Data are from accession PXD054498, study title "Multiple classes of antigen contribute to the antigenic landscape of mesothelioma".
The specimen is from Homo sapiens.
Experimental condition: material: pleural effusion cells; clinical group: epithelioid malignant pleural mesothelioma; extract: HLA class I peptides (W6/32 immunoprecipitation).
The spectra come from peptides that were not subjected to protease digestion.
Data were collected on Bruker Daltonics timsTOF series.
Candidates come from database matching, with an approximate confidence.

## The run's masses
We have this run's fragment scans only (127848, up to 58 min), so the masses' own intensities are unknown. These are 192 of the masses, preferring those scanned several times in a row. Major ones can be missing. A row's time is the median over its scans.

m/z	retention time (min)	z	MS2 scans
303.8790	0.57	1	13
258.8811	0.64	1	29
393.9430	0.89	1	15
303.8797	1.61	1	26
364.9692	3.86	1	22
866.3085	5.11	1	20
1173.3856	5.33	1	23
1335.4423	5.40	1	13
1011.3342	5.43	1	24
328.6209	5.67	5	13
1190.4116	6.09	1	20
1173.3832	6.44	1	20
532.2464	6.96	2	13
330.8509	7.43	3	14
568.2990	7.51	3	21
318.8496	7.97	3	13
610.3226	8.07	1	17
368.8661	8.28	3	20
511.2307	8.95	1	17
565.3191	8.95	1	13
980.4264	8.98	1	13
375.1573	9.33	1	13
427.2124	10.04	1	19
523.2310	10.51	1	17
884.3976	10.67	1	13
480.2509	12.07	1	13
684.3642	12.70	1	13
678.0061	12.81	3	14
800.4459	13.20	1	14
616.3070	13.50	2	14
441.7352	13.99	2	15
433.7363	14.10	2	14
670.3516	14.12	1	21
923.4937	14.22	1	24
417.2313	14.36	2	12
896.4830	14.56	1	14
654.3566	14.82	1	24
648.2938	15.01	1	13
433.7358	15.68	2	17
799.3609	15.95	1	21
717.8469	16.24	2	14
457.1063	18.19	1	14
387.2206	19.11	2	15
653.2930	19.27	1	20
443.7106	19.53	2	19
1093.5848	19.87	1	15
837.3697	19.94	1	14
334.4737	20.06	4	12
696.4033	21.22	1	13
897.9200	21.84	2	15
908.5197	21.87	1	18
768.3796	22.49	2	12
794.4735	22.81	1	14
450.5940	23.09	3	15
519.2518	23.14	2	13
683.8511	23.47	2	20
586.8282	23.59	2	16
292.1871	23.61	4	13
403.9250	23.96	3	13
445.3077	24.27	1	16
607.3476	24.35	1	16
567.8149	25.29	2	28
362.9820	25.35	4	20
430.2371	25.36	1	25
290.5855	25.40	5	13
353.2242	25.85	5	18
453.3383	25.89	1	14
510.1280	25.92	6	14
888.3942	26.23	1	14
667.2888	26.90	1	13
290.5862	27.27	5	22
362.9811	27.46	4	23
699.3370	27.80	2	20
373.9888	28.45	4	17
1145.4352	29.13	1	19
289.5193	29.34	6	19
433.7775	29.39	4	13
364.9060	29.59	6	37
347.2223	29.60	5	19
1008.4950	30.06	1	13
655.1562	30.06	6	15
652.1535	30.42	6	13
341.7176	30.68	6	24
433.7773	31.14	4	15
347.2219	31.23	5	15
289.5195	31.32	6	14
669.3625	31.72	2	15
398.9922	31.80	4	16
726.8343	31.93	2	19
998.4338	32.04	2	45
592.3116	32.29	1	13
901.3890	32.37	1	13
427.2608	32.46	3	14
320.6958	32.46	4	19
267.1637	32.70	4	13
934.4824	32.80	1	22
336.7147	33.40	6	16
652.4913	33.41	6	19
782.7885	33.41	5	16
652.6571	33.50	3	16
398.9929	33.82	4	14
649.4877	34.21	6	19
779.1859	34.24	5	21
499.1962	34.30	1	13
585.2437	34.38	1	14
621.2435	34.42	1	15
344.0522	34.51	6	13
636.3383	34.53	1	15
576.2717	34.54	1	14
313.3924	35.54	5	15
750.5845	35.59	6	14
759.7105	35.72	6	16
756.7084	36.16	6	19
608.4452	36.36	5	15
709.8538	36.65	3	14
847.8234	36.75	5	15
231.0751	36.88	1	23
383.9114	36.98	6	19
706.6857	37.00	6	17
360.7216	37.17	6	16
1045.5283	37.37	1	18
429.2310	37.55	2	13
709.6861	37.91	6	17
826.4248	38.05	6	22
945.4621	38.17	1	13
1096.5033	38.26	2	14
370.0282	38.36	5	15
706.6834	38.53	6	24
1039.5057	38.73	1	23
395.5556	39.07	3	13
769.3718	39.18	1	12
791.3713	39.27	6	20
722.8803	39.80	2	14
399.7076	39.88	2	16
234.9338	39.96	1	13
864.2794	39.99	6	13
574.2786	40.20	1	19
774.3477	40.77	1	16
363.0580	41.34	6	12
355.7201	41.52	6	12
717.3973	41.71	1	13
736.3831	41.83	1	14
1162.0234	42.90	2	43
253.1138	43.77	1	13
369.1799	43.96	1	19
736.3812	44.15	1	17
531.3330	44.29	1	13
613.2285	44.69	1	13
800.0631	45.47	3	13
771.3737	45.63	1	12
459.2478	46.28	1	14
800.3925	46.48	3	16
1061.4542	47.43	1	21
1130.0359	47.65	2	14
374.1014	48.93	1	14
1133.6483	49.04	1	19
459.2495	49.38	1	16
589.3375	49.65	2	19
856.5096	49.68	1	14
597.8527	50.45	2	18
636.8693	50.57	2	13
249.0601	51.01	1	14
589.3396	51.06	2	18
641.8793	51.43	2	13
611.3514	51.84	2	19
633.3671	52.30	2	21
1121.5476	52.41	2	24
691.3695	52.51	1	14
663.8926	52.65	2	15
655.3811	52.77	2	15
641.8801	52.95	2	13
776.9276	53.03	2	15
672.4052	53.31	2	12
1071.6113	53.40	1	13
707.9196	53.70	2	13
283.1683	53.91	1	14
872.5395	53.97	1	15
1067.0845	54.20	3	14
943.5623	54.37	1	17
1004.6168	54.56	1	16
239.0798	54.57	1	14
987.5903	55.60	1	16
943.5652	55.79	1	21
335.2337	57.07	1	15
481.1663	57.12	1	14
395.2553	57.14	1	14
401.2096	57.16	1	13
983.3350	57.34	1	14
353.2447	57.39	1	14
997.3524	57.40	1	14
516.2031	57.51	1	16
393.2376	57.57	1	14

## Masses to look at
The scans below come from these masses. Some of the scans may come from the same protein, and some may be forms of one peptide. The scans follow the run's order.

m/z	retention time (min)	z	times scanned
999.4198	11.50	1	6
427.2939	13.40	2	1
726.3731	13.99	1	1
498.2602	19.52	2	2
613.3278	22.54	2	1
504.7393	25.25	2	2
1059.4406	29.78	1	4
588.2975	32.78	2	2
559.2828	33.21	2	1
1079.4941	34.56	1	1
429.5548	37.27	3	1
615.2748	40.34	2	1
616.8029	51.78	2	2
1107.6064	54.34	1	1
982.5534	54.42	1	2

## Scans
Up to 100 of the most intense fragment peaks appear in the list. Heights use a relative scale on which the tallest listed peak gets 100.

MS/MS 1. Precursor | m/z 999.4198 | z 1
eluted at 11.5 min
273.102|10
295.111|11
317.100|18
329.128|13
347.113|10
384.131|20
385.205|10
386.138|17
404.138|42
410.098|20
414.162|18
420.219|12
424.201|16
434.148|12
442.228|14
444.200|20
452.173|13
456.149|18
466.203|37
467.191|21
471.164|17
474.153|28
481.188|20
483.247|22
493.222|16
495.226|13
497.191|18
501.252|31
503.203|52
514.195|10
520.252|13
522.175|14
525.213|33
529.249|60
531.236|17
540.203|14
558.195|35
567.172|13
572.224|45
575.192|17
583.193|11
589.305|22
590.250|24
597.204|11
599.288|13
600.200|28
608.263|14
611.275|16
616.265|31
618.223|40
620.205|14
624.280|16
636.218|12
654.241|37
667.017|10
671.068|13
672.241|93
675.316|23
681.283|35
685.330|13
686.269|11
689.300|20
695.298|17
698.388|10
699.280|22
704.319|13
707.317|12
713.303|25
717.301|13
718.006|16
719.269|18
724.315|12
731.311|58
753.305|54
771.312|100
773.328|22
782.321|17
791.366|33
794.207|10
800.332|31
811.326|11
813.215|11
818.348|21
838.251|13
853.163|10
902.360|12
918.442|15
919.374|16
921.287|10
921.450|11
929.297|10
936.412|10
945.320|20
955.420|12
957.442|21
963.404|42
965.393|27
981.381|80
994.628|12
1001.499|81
Peak identities:
internal GSSD 347.113
y3 384.131
b4 385.205
b5-H2O 424.201
b5 442.228
y4 471.164
b6 529.249
y5-H2O 540.203
y5 558.195
y6-H2O 597.204
b7 616.265
y7-H2O 654.241
y7 672.241
b8-H2O 713.303
b8 731.311
y8-H2O 753.305
y8 771.312
b9-H2O 800.332
b9 818.348
prec-H2O 981.381
Putative IDs:
* EVVGGSSDSY 99%
Protein: Corneodesmosin (CDSN, Q15517), a common contaminant

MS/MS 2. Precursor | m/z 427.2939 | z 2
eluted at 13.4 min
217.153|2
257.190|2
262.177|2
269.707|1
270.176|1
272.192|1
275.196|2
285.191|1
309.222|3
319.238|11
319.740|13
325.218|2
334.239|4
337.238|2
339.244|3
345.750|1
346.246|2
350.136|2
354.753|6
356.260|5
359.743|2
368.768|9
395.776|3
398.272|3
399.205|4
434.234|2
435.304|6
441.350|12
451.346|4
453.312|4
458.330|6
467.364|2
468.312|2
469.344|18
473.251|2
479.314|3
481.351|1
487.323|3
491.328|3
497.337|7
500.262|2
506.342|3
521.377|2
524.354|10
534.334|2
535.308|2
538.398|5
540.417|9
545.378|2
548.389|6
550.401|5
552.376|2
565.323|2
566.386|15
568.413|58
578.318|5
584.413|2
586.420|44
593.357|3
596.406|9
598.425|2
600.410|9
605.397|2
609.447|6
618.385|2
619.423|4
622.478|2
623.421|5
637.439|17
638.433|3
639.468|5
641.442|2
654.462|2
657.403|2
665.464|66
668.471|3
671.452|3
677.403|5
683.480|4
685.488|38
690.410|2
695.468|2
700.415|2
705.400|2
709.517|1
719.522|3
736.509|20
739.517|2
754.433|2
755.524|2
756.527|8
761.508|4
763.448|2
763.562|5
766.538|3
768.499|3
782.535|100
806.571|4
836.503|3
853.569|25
Peak identities:
y2 217.153
internal PVK 325.218
internal VKK 356.260
b7-H2O²⁺ 359.743
b7²⁺ 368.768
internal PVKK 453.312
y4 458.330
internal VKKL 469.344
b5-H2O 506.342
b5 524.354
y5 586.420
a6 609.447
b6-H2O 619.423
b6 637.439
b6 M+1 638.433
internal PVKKLV 665.464
y6-NH3 668.471
y6 685.488
b7 736.509
y7 782.535
prec 853.569
Putative IDs:
* APVKKLVV 98%
Protein: Large ribosomal subunit protein eL22 (RPL22, P35268)

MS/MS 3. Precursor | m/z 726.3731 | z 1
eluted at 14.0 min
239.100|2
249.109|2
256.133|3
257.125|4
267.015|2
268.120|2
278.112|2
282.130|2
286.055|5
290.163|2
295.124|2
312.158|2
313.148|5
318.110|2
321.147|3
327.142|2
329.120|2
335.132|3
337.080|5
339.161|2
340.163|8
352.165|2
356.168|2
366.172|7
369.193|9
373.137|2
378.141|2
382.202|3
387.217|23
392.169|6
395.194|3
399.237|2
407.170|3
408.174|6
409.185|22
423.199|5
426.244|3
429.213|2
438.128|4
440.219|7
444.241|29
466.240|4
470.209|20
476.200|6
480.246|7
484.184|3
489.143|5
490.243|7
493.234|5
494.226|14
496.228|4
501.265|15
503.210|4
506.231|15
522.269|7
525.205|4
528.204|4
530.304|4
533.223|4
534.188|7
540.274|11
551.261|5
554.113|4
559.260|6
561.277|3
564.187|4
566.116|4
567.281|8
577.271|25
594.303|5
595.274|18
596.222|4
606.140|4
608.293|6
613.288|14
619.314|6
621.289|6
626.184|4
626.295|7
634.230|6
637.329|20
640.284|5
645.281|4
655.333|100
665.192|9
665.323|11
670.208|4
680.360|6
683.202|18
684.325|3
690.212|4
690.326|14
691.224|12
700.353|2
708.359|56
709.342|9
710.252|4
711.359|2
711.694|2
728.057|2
Peak identities:
y3 290.163
a5 312.158
internal GPGT 313.148
b5 340.163
internal PGGGP 366.172
y4 387.217
internal PGGGPG 423.199
y5 444.241
a7 466.240
b7 494.226
y6 501.265
y7-H2O 540.274
a8 567.281
b8-H2O 577.271
b8 595.274
y8-H2O 637.329
y8 655.333
prec-H2O 708.359
prec-NH3 709.342
Putative IDs:
* APGGGPGTL 99%
Protein: Transcription intermediary factor 1-beta (TRIM28, Q13263)

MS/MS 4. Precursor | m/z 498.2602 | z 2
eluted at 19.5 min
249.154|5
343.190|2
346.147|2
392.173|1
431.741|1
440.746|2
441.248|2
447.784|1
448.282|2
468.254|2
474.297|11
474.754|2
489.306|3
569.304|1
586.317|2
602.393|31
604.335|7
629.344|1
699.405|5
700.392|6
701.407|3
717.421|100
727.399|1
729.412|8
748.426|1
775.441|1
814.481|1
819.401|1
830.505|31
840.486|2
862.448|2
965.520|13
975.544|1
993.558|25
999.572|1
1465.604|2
Peak identities:
b3 392.173
internal YLVL 489.306
b5-H2O 586.317
b5 604.335
b6-H2O 699.405
b6 717.421
y7-H2O 862.448
Putative IDs:
* DYLVLLEM 15%
* YSRVLGVSD 15%
Protein: Mucin-3A (MUC3A, Q02505) (or a close relative), if the peptide is right

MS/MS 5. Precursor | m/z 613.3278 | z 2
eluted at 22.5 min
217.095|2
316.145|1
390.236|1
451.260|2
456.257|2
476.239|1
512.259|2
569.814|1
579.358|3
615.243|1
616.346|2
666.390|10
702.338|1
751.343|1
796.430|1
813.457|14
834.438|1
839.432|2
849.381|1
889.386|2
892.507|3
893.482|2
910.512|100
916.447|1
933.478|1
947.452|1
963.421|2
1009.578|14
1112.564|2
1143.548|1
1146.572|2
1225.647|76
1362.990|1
Peak identities:
b3 316.145
y3 451.260
y9²⁺ 569.814
y4 579.358
internal PFSKR 616.346
y5 666.390
y6-NH3 796.430
y6 813.457
y7-H2O 892.507
y7-NH3 893.482
y7 910.512
y8 1009.578
prec 1225.647
Putative IDs:
* SEVPFSKRYL 99%
Protein: Large ribosomal subunit protein eL22 (RPL22, P35268)

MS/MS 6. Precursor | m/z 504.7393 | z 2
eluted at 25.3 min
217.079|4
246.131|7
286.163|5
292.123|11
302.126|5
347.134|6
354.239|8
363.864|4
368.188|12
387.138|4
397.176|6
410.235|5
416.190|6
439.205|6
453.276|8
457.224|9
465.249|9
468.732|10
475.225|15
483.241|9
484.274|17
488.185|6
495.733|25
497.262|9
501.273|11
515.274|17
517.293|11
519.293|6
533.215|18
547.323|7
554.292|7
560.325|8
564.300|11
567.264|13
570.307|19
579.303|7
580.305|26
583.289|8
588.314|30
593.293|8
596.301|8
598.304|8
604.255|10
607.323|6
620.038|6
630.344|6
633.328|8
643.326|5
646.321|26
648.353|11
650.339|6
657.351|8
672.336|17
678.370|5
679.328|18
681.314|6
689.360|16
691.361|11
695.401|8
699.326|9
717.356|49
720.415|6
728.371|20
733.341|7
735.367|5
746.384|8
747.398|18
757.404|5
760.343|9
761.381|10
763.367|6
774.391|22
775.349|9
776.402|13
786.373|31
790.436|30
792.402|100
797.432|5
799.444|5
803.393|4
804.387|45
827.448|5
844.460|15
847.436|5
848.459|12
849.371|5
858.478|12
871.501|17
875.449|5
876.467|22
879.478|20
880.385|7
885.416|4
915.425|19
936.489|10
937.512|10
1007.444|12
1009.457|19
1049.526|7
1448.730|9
Peak identities:
b2 217.079
y2 292.123
internal GMAS 347.134
prec-H2O²⁺ 495.733
b5-H2O 497.262
b5 515.274
y5-H2O 533.215
b6 646.321
y6 679.328
a7 689.360
b7-H2O 699.326
b7 717.356
y7-H2O 774.391
a8 776.402
b8-H2O 786.373
y7 792.402
b8 804.387
Putative IDs:
* SELKGMASW 99%
Protein: Anaphase-promoting complex subunit 4 (ANAPC4, Q9UJX5)

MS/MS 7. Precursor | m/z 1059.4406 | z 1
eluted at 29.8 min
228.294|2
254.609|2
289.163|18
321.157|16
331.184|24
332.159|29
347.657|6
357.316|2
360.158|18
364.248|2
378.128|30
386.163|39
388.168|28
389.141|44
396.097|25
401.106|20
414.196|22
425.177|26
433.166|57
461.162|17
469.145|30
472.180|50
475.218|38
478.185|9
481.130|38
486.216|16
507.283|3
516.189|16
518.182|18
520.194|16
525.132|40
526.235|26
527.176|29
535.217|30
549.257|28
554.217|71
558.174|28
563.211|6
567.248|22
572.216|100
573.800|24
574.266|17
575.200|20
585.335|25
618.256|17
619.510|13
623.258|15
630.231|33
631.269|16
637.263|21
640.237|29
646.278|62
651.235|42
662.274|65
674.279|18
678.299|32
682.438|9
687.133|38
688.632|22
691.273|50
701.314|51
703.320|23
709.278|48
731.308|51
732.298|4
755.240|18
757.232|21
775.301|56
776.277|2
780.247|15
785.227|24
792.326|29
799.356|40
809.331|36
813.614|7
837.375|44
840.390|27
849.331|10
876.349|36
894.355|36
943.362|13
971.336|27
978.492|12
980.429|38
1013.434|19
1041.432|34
Peak identities:
a3 332.159
b3 360.158
y3 386.163
internal VQEG 414.196
y4-H2O 425.177
internal QEGY 478.185
internal EVQE 486.216
y5-H2O 554.217
y5 572.216
a6 646.278
b6 674.279
y7 799.356
b8-H2O 876.349
b8 894.355
prec-H2O 1041.432
Putative IDs:
* MEVQEGYGF 99%
Protein: Transcription intermediary factor 1-beta (TRIM28, Q13263)

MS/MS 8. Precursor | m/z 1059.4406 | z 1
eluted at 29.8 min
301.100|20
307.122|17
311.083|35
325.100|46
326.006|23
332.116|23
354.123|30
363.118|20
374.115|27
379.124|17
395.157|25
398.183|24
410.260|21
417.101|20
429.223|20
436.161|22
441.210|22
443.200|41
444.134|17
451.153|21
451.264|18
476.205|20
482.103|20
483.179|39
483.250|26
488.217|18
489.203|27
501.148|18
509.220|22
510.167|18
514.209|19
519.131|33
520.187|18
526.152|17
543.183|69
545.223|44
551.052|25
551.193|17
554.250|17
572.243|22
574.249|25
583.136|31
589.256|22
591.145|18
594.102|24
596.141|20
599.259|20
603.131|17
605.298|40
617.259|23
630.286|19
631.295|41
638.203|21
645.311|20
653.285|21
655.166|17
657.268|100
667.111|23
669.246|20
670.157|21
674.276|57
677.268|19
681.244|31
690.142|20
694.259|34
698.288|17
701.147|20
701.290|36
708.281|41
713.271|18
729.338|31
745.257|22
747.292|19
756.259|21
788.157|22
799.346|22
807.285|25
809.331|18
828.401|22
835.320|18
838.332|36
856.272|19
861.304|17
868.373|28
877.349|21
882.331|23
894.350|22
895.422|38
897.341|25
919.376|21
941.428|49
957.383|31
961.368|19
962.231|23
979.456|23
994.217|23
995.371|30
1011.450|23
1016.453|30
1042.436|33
Same precursor as scan 7 and at about the same time. Shared peaks include scan 7's b6, b8 and y7.
Peak identities:
y4 443.200
b4 488.217
y5 572.243
a5 589.256
b5-H2O 599.259
b5 617.259
b6-NH3 657.268
b6 674.276
y7 799.346
b8-NH3 877.349
b8 894.350
prec-NH3 1042.436
Putative IDs:
* MEVQEGYGF 90%
Protein: Transcription intermediary factor 1-beta (TRIM28, Q13263)

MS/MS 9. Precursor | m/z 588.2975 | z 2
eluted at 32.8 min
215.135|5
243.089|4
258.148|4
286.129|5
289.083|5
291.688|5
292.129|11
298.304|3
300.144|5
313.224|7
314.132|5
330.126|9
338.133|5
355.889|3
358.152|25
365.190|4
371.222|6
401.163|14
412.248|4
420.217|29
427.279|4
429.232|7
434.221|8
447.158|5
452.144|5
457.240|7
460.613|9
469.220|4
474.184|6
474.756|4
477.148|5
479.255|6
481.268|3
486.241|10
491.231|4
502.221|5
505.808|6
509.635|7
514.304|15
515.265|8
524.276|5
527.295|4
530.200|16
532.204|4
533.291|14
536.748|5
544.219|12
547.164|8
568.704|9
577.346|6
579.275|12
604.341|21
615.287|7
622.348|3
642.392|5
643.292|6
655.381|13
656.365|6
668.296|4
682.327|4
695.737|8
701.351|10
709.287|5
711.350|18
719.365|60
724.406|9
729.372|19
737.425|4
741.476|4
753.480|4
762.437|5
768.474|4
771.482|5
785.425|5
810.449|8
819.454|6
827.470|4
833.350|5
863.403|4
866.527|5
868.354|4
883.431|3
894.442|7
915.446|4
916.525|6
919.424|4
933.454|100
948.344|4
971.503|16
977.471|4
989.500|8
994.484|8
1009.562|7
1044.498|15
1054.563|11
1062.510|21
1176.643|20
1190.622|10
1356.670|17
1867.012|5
Peak identities:
a2 215.135
y2 292.129
internal ALK 313.224
internal DVD 330.126
b3 358.152
internal DVDA 401.163
y3 420.217
a4 429.232
b8-NH3²⁺ 434.221
b4 457.240
b9²⁺ 486.241
y4 533.291
prec-H2O²⁺ 579.275
y5 604.341
a6 615.287
b6 643.292
y6-H2O 701.351
y6 719.365
y8-H2O 915.446
y8 933.454
b9 971.503
y9-H2O 1044.498
y9 1062.510
Putative IDs:
* IEDVDALKSW 99%
Protein: RNA-binding protein 27 (RBM27, Q9P2N5)

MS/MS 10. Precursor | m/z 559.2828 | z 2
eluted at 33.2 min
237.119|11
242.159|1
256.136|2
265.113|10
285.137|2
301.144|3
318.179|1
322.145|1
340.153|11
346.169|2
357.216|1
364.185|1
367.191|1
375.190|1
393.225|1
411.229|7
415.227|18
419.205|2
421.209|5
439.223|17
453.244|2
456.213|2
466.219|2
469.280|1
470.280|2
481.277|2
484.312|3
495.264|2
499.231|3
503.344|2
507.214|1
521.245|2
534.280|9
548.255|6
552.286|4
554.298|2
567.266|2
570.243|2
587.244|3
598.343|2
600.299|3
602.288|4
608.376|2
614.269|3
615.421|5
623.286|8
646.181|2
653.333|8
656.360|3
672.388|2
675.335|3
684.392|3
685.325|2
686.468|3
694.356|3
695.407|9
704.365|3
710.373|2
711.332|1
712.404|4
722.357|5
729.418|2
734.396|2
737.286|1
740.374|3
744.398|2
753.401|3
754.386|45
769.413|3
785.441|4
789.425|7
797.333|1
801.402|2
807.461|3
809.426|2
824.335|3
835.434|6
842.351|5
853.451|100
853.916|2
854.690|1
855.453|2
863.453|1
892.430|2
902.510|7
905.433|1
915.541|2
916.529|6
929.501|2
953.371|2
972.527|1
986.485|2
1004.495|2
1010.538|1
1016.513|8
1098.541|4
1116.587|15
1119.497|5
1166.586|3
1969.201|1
Peak identities:
a2 237.119
b2 265.113
y2 318.179
b3-H2O 346.169
b3 364.185
y3 415.227
internal VTTH 439.223
y4-H2O 534.280
b5-H2O 548.255
y4 552.286
y5 653.333
b6-H2O 685.325
y6 754.386
y7-H2O 835.434
y7 853.451
b8 986.485
y8 1016.513
Putative IDs:
* TYVTTHPWL 99%
Protein: GPI alpha-1,6-mannosyltransferase 2 (PIGV, Q9NUD9)

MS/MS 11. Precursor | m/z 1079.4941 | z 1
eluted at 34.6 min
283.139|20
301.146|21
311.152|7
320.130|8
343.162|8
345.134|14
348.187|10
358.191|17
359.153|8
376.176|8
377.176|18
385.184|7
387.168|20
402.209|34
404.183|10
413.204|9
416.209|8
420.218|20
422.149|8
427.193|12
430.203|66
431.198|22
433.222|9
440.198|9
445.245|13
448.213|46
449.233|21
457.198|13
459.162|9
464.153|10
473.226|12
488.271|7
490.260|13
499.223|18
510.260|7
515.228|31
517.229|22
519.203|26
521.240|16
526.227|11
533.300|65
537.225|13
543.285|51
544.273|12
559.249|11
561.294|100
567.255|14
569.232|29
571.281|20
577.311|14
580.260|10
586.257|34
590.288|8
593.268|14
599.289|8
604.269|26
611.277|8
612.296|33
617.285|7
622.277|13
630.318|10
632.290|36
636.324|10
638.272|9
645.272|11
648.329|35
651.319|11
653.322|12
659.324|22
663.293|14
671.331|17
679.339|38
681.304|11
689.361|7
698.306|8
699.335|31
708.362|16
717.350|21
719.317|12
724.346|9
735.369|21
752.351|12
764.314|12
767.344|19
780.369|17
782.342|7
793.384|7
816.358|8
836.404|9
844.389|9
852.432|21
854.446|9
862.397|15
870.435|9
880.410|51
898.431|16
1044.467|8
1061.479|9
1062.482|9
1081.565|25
Peak identities:
b3 301.146
y2 345.134
internal FIS 348.187
internal QTF 377.176
a4 420.218
b4-H2O 430.203
b4-NH3 431.198
b4 448.213
internal TFIS 449.233
internal QTFI 490.260
y4 519.203
a5 533.300
b5-H2O 543.285
b5-NH3 544.273
b5 561.294
b6-H2O 630.318
y5 632.290
b6 648.329
b7-H2O 717.350
b7 735.369
y7-H2O 862.397
a8 870.435
y7 880.410
b8 898.431
prec-H2O 1061.479
prec-NH3 1062.482
Putative IDs:
* AQTFISSYY 99%
Protein: Gamma-secretase subunit APH-1B (APH1B, Q8WW43)

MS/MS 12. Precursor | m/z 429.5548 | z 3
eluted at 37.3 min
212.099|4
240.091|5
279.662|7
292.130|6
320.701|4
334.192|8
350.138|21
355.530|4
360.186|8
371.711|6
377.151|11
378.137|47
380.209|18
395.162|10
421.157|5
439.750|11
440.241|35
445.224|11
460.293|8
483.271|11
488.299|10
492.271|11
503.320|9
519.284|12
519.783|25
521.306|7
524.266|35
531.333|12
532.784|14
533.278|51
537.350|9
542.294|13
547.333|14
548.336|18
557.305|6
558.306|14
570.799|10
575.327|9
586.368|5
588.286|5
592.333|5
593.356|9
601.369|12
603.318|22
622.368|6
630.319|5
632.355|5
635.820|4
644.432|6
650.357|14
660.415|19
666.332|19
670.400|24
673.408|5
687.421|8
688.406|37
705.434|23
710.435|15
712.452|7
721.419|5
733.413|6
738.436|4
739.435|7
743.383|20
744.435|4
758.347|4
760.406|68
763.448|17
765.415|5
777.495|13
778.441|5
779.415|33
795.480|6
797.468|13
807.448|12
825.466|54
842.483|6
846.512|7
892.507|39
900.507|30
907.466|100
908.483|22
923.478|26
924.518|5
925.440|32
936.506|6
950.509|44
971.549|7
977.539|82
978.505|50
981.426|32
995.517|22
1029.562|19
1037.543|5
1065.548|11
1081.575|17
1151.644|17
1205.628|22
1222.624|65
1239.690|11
Peak identities:
b2-H2O 240.091
y2 292.130
b3-H2O 377.151
b3-NH3 378.137
b6-H2O²⁺ 380.209
b3 395.162
internal LRFA 488.299
b9-H2O²⁺ 532.784
b9-NH3²⁺ 533.278
y9-H2O²⁺ 570.799
b5-H2O 603.318
y5 666.332
b6-NH3 760.406
y6 779.415
y7 892.507
b7-NH3 907.466
b7-NH3 M+1 908.483
b7 924.518
b8-H2O 977.539
b8-NH3 978.505
b8 995.517
y8 1029.562
b9-NH3 1065.548
Putative IDs:
* QEHILRFASW 99%
Protein: Transcription intermediary factor 1-beta (TRIM28, Q13263)

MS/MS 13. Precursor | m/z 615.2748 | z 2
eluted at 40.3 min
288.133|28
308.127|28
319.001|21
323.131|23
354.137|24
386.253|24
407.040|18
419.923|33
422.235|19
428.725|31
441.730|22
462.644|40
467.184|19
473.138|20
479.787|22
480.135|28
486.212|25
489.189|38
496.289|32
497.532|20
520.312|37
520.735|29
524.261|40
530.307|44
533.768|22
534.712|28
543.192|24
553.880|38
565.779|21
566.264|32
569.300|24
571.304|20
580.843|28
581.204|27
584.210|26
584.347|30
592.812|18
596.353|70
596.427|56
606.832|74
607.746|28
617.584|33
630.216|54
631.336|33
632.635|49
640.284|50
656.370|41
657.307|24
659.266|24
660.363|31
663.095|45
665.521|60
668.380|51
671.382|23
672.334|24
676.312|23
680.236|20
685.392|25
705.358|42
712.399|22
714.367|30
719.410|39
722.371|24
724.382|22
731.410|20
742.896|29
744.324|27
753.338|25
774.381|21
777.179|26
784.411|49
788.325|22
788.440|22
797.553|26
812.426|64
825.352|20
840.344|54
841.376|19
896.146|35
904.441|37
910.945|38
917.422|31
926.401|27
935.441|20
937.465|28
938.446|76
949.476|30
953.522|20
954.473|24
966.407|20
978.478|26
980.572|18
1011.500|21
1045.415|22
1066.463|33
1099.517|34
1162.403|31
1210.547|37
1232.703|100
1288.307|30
Peak identities: no ion series assigned
Putative IDs: no reliable match

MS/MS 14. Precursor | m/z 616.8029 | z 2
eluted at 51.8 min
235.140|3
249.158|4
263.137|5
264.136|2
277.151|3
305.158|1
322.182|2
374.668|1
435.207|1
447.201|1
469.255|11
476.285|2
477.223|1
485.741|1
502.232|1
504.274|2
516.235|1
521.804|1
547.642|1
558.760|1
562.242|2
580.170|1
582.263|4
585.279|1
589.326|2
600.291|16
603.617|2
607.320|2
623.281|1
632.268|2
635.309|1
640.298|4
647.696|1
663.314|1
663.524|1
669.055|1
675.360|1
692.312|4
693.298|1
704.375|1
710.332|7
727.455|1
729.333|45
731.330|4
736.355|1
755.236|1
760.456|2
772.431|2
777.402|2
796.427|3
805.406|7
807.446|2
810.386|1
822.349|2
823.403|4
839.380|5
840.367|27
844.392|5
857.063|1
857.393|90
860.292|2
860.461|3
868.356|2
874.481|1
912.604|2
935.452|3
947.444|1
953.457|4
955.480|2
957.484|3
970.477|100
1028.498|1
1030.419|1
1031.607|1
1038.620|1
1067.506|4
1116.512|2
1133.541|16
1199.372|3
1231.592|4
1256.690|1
Peak identities:
a2 235.140
internal YI-CO 249.158
b2 263.137
b2 M+1 264.136
internal YI 277.151
y2-NH3 305.158
y2 322.182
internal MFR 435.207
y3 469.255
a4 476.285
y7-NH3²⁺ 477.223
y7²⁺ 485.741
internal IQEM 502.232
b4 504.274
y8-NH3²⁺ 558.760
y4 600.291
y5 729.333
y6-H2O 839.380
y6-NH3 840.367
y6 857.393
y7-NH3 953.457
y7 970.477
b8 1067.506
y8-NH3 1116.512
y8 1133.541
Putative IDs:
* VYIQEMFRF 99%
Protein: Gamma-secretase subunit APH-1B (APH1B, Q8WW43)

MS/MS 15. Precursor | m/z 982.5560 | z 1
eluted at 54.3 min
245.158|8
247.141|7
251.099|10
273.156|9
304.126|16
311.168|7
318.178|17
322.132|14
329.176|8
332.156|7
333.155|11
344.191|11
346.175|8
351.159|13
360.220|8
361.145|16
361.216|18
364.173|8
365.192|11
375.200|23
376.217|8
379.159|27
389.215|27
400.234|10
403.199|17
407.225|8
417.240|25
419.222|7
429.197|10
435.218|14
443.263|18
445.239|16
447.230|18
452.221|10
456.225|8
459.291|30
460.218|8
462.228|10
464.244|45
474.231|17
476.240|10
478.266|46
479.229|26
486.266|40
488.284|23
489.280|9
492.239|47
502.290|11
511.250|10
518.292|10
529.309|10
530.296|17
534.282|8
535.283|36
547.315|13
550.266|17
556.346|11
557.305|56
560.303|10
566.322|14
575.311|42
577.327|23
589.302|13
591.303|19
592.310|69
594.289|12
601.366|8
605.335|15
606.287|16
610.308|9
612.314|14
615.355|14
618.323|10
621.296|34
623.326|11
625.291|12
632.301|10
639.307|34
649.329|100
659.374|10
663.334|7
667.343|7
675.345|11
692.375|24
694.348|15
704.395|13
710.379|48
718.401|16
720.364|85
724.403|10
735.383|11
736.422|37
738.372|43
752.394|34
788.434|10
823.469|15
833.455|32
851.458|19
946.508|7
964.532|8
Peak identities:
b2 247.141
internal ASY-H2O 304.126
internal FLG 318.178
internal ASY 322.132
internal LGAS 329.176
b3 360.220
internal GASY 379.159
internal FLGA 389.215
b4 417.240
internal ASYL 435.218
b5 488.284
b5 M+1 489.280
a6 547.315
b6-H2O 557.305
y5 566.322
b6 575.311
y6-H2O 605.335
y6 623.326
a7 710.379
y7-H2O 718.401
b7-H2O 720.364
y7 736.422
b7 738.372
a8 823.469
b8-H2O 833.455
b8 851.458
prec-H2O 964.532
Putative IDs:
* VFLGASYLL 99%
Protein: Solute carrier family 15 member 3 (SLC15A3, Q8IY34)

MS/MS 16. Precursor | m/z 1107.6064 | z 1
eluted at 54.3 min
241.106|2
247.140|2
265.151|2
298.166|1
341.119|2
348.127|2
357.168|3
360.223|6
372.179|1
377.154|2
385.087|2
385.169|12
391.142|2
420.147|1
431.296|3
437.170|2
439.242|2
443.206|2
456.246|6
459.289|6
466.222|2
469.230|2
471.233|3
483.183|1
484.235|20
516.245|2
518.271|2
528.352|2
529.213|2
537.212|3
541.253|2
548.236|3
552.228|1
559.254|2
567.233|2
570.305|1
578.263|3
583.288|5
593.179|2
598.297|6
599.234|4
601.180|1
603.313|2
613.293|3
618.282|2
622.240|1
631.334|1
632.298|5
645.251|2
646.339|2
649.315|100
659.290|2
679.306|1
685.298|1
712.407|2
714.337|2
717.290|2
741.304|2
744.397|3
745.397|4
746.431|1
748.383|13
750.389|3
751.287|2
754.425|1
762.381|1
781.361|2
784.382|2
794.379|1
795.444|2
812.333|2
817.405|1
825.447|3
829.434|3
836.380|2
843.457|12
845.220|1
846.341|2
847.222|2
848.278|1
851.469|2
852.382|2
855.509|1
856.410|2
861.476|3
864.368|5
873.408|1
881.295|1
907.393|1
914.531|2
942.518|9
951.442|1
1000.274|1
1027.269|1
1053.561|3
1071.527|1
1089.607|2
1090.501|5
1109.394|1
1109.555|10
Peak identities:
b2 247.140
y2 265.151
b3 360.223
internal PTGE 385.169
a4 431.296
b4 459.289
internal PTGEV 484.235
y6 649.315
y7 748.383
b8-H2O 825.447
b8 843.457
y8 861.476
a9 914.531
b9 942.518
prec-H2O 1089.607
Putative IDs:
* VFLVPTGEVF 99%
Protein: Bridge-like lipid transfer protein family member 3A (BLTP3A, Q6BDS2)

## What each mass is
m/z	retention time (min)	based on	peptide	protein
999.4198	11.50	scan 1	EVVGGSSDSY	CDSN, a contaminant
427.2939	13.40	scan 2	APVKKLVV	RPL22
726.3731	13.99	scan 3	APGGGPGTL	TRIM28
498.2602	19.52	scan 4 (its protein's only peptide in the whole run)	DYLVLLEM (only a guess)	MUC3A (or a close relative), if the peptide is right (rests on one peptide)
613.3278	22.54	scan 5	SEVPFSKRYL	RPL22
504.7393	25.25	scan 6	SELKGMASW	ANAPC4
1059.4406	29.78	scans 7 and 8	MEVQEGYGF	TRIM28
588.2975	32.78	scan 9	IEDVDALKSW	RBM27
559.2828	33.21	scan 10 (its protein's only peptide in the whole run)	TYVTTHPWL	PIGV (rests on one peptide)
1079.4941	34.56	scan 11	AQTFISSYY	APH1B
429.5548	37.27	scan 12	QEHILRFASW	TRIM28
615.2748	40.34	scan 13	not assigned	-
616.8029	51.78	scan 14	VYIQEMFRF	APH1B
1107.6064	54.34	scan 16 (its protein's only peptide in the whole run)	VFLVPTGEVF	BLTP3A (rests on one peptide)
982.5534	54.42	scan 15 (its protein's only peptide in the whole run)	VFLGASYLL	SLC15A3 (rests on one peptide)

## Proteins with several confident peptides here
- Scans 2 and 5: 2 peptides of Large ribosomal subunit protein eL22 (RPL22, P35268). These scans cover residues 2-9 and 74-83 of its 128 residues.
- Scans 3, 7, 8 and 12: 3 peptides of Transcription intermediary factor 1-beta (TRIM28, Q13263). These scans cover residues 342-351, 443-451 and 613-621 of its 835 residues.
- Scans 11 and 14: 2 peptides of Gamma-secretase subunit APH-1B (APH1B, Q8WW43). These scans cover residues 80-88 and 201-209 of its 257 residues.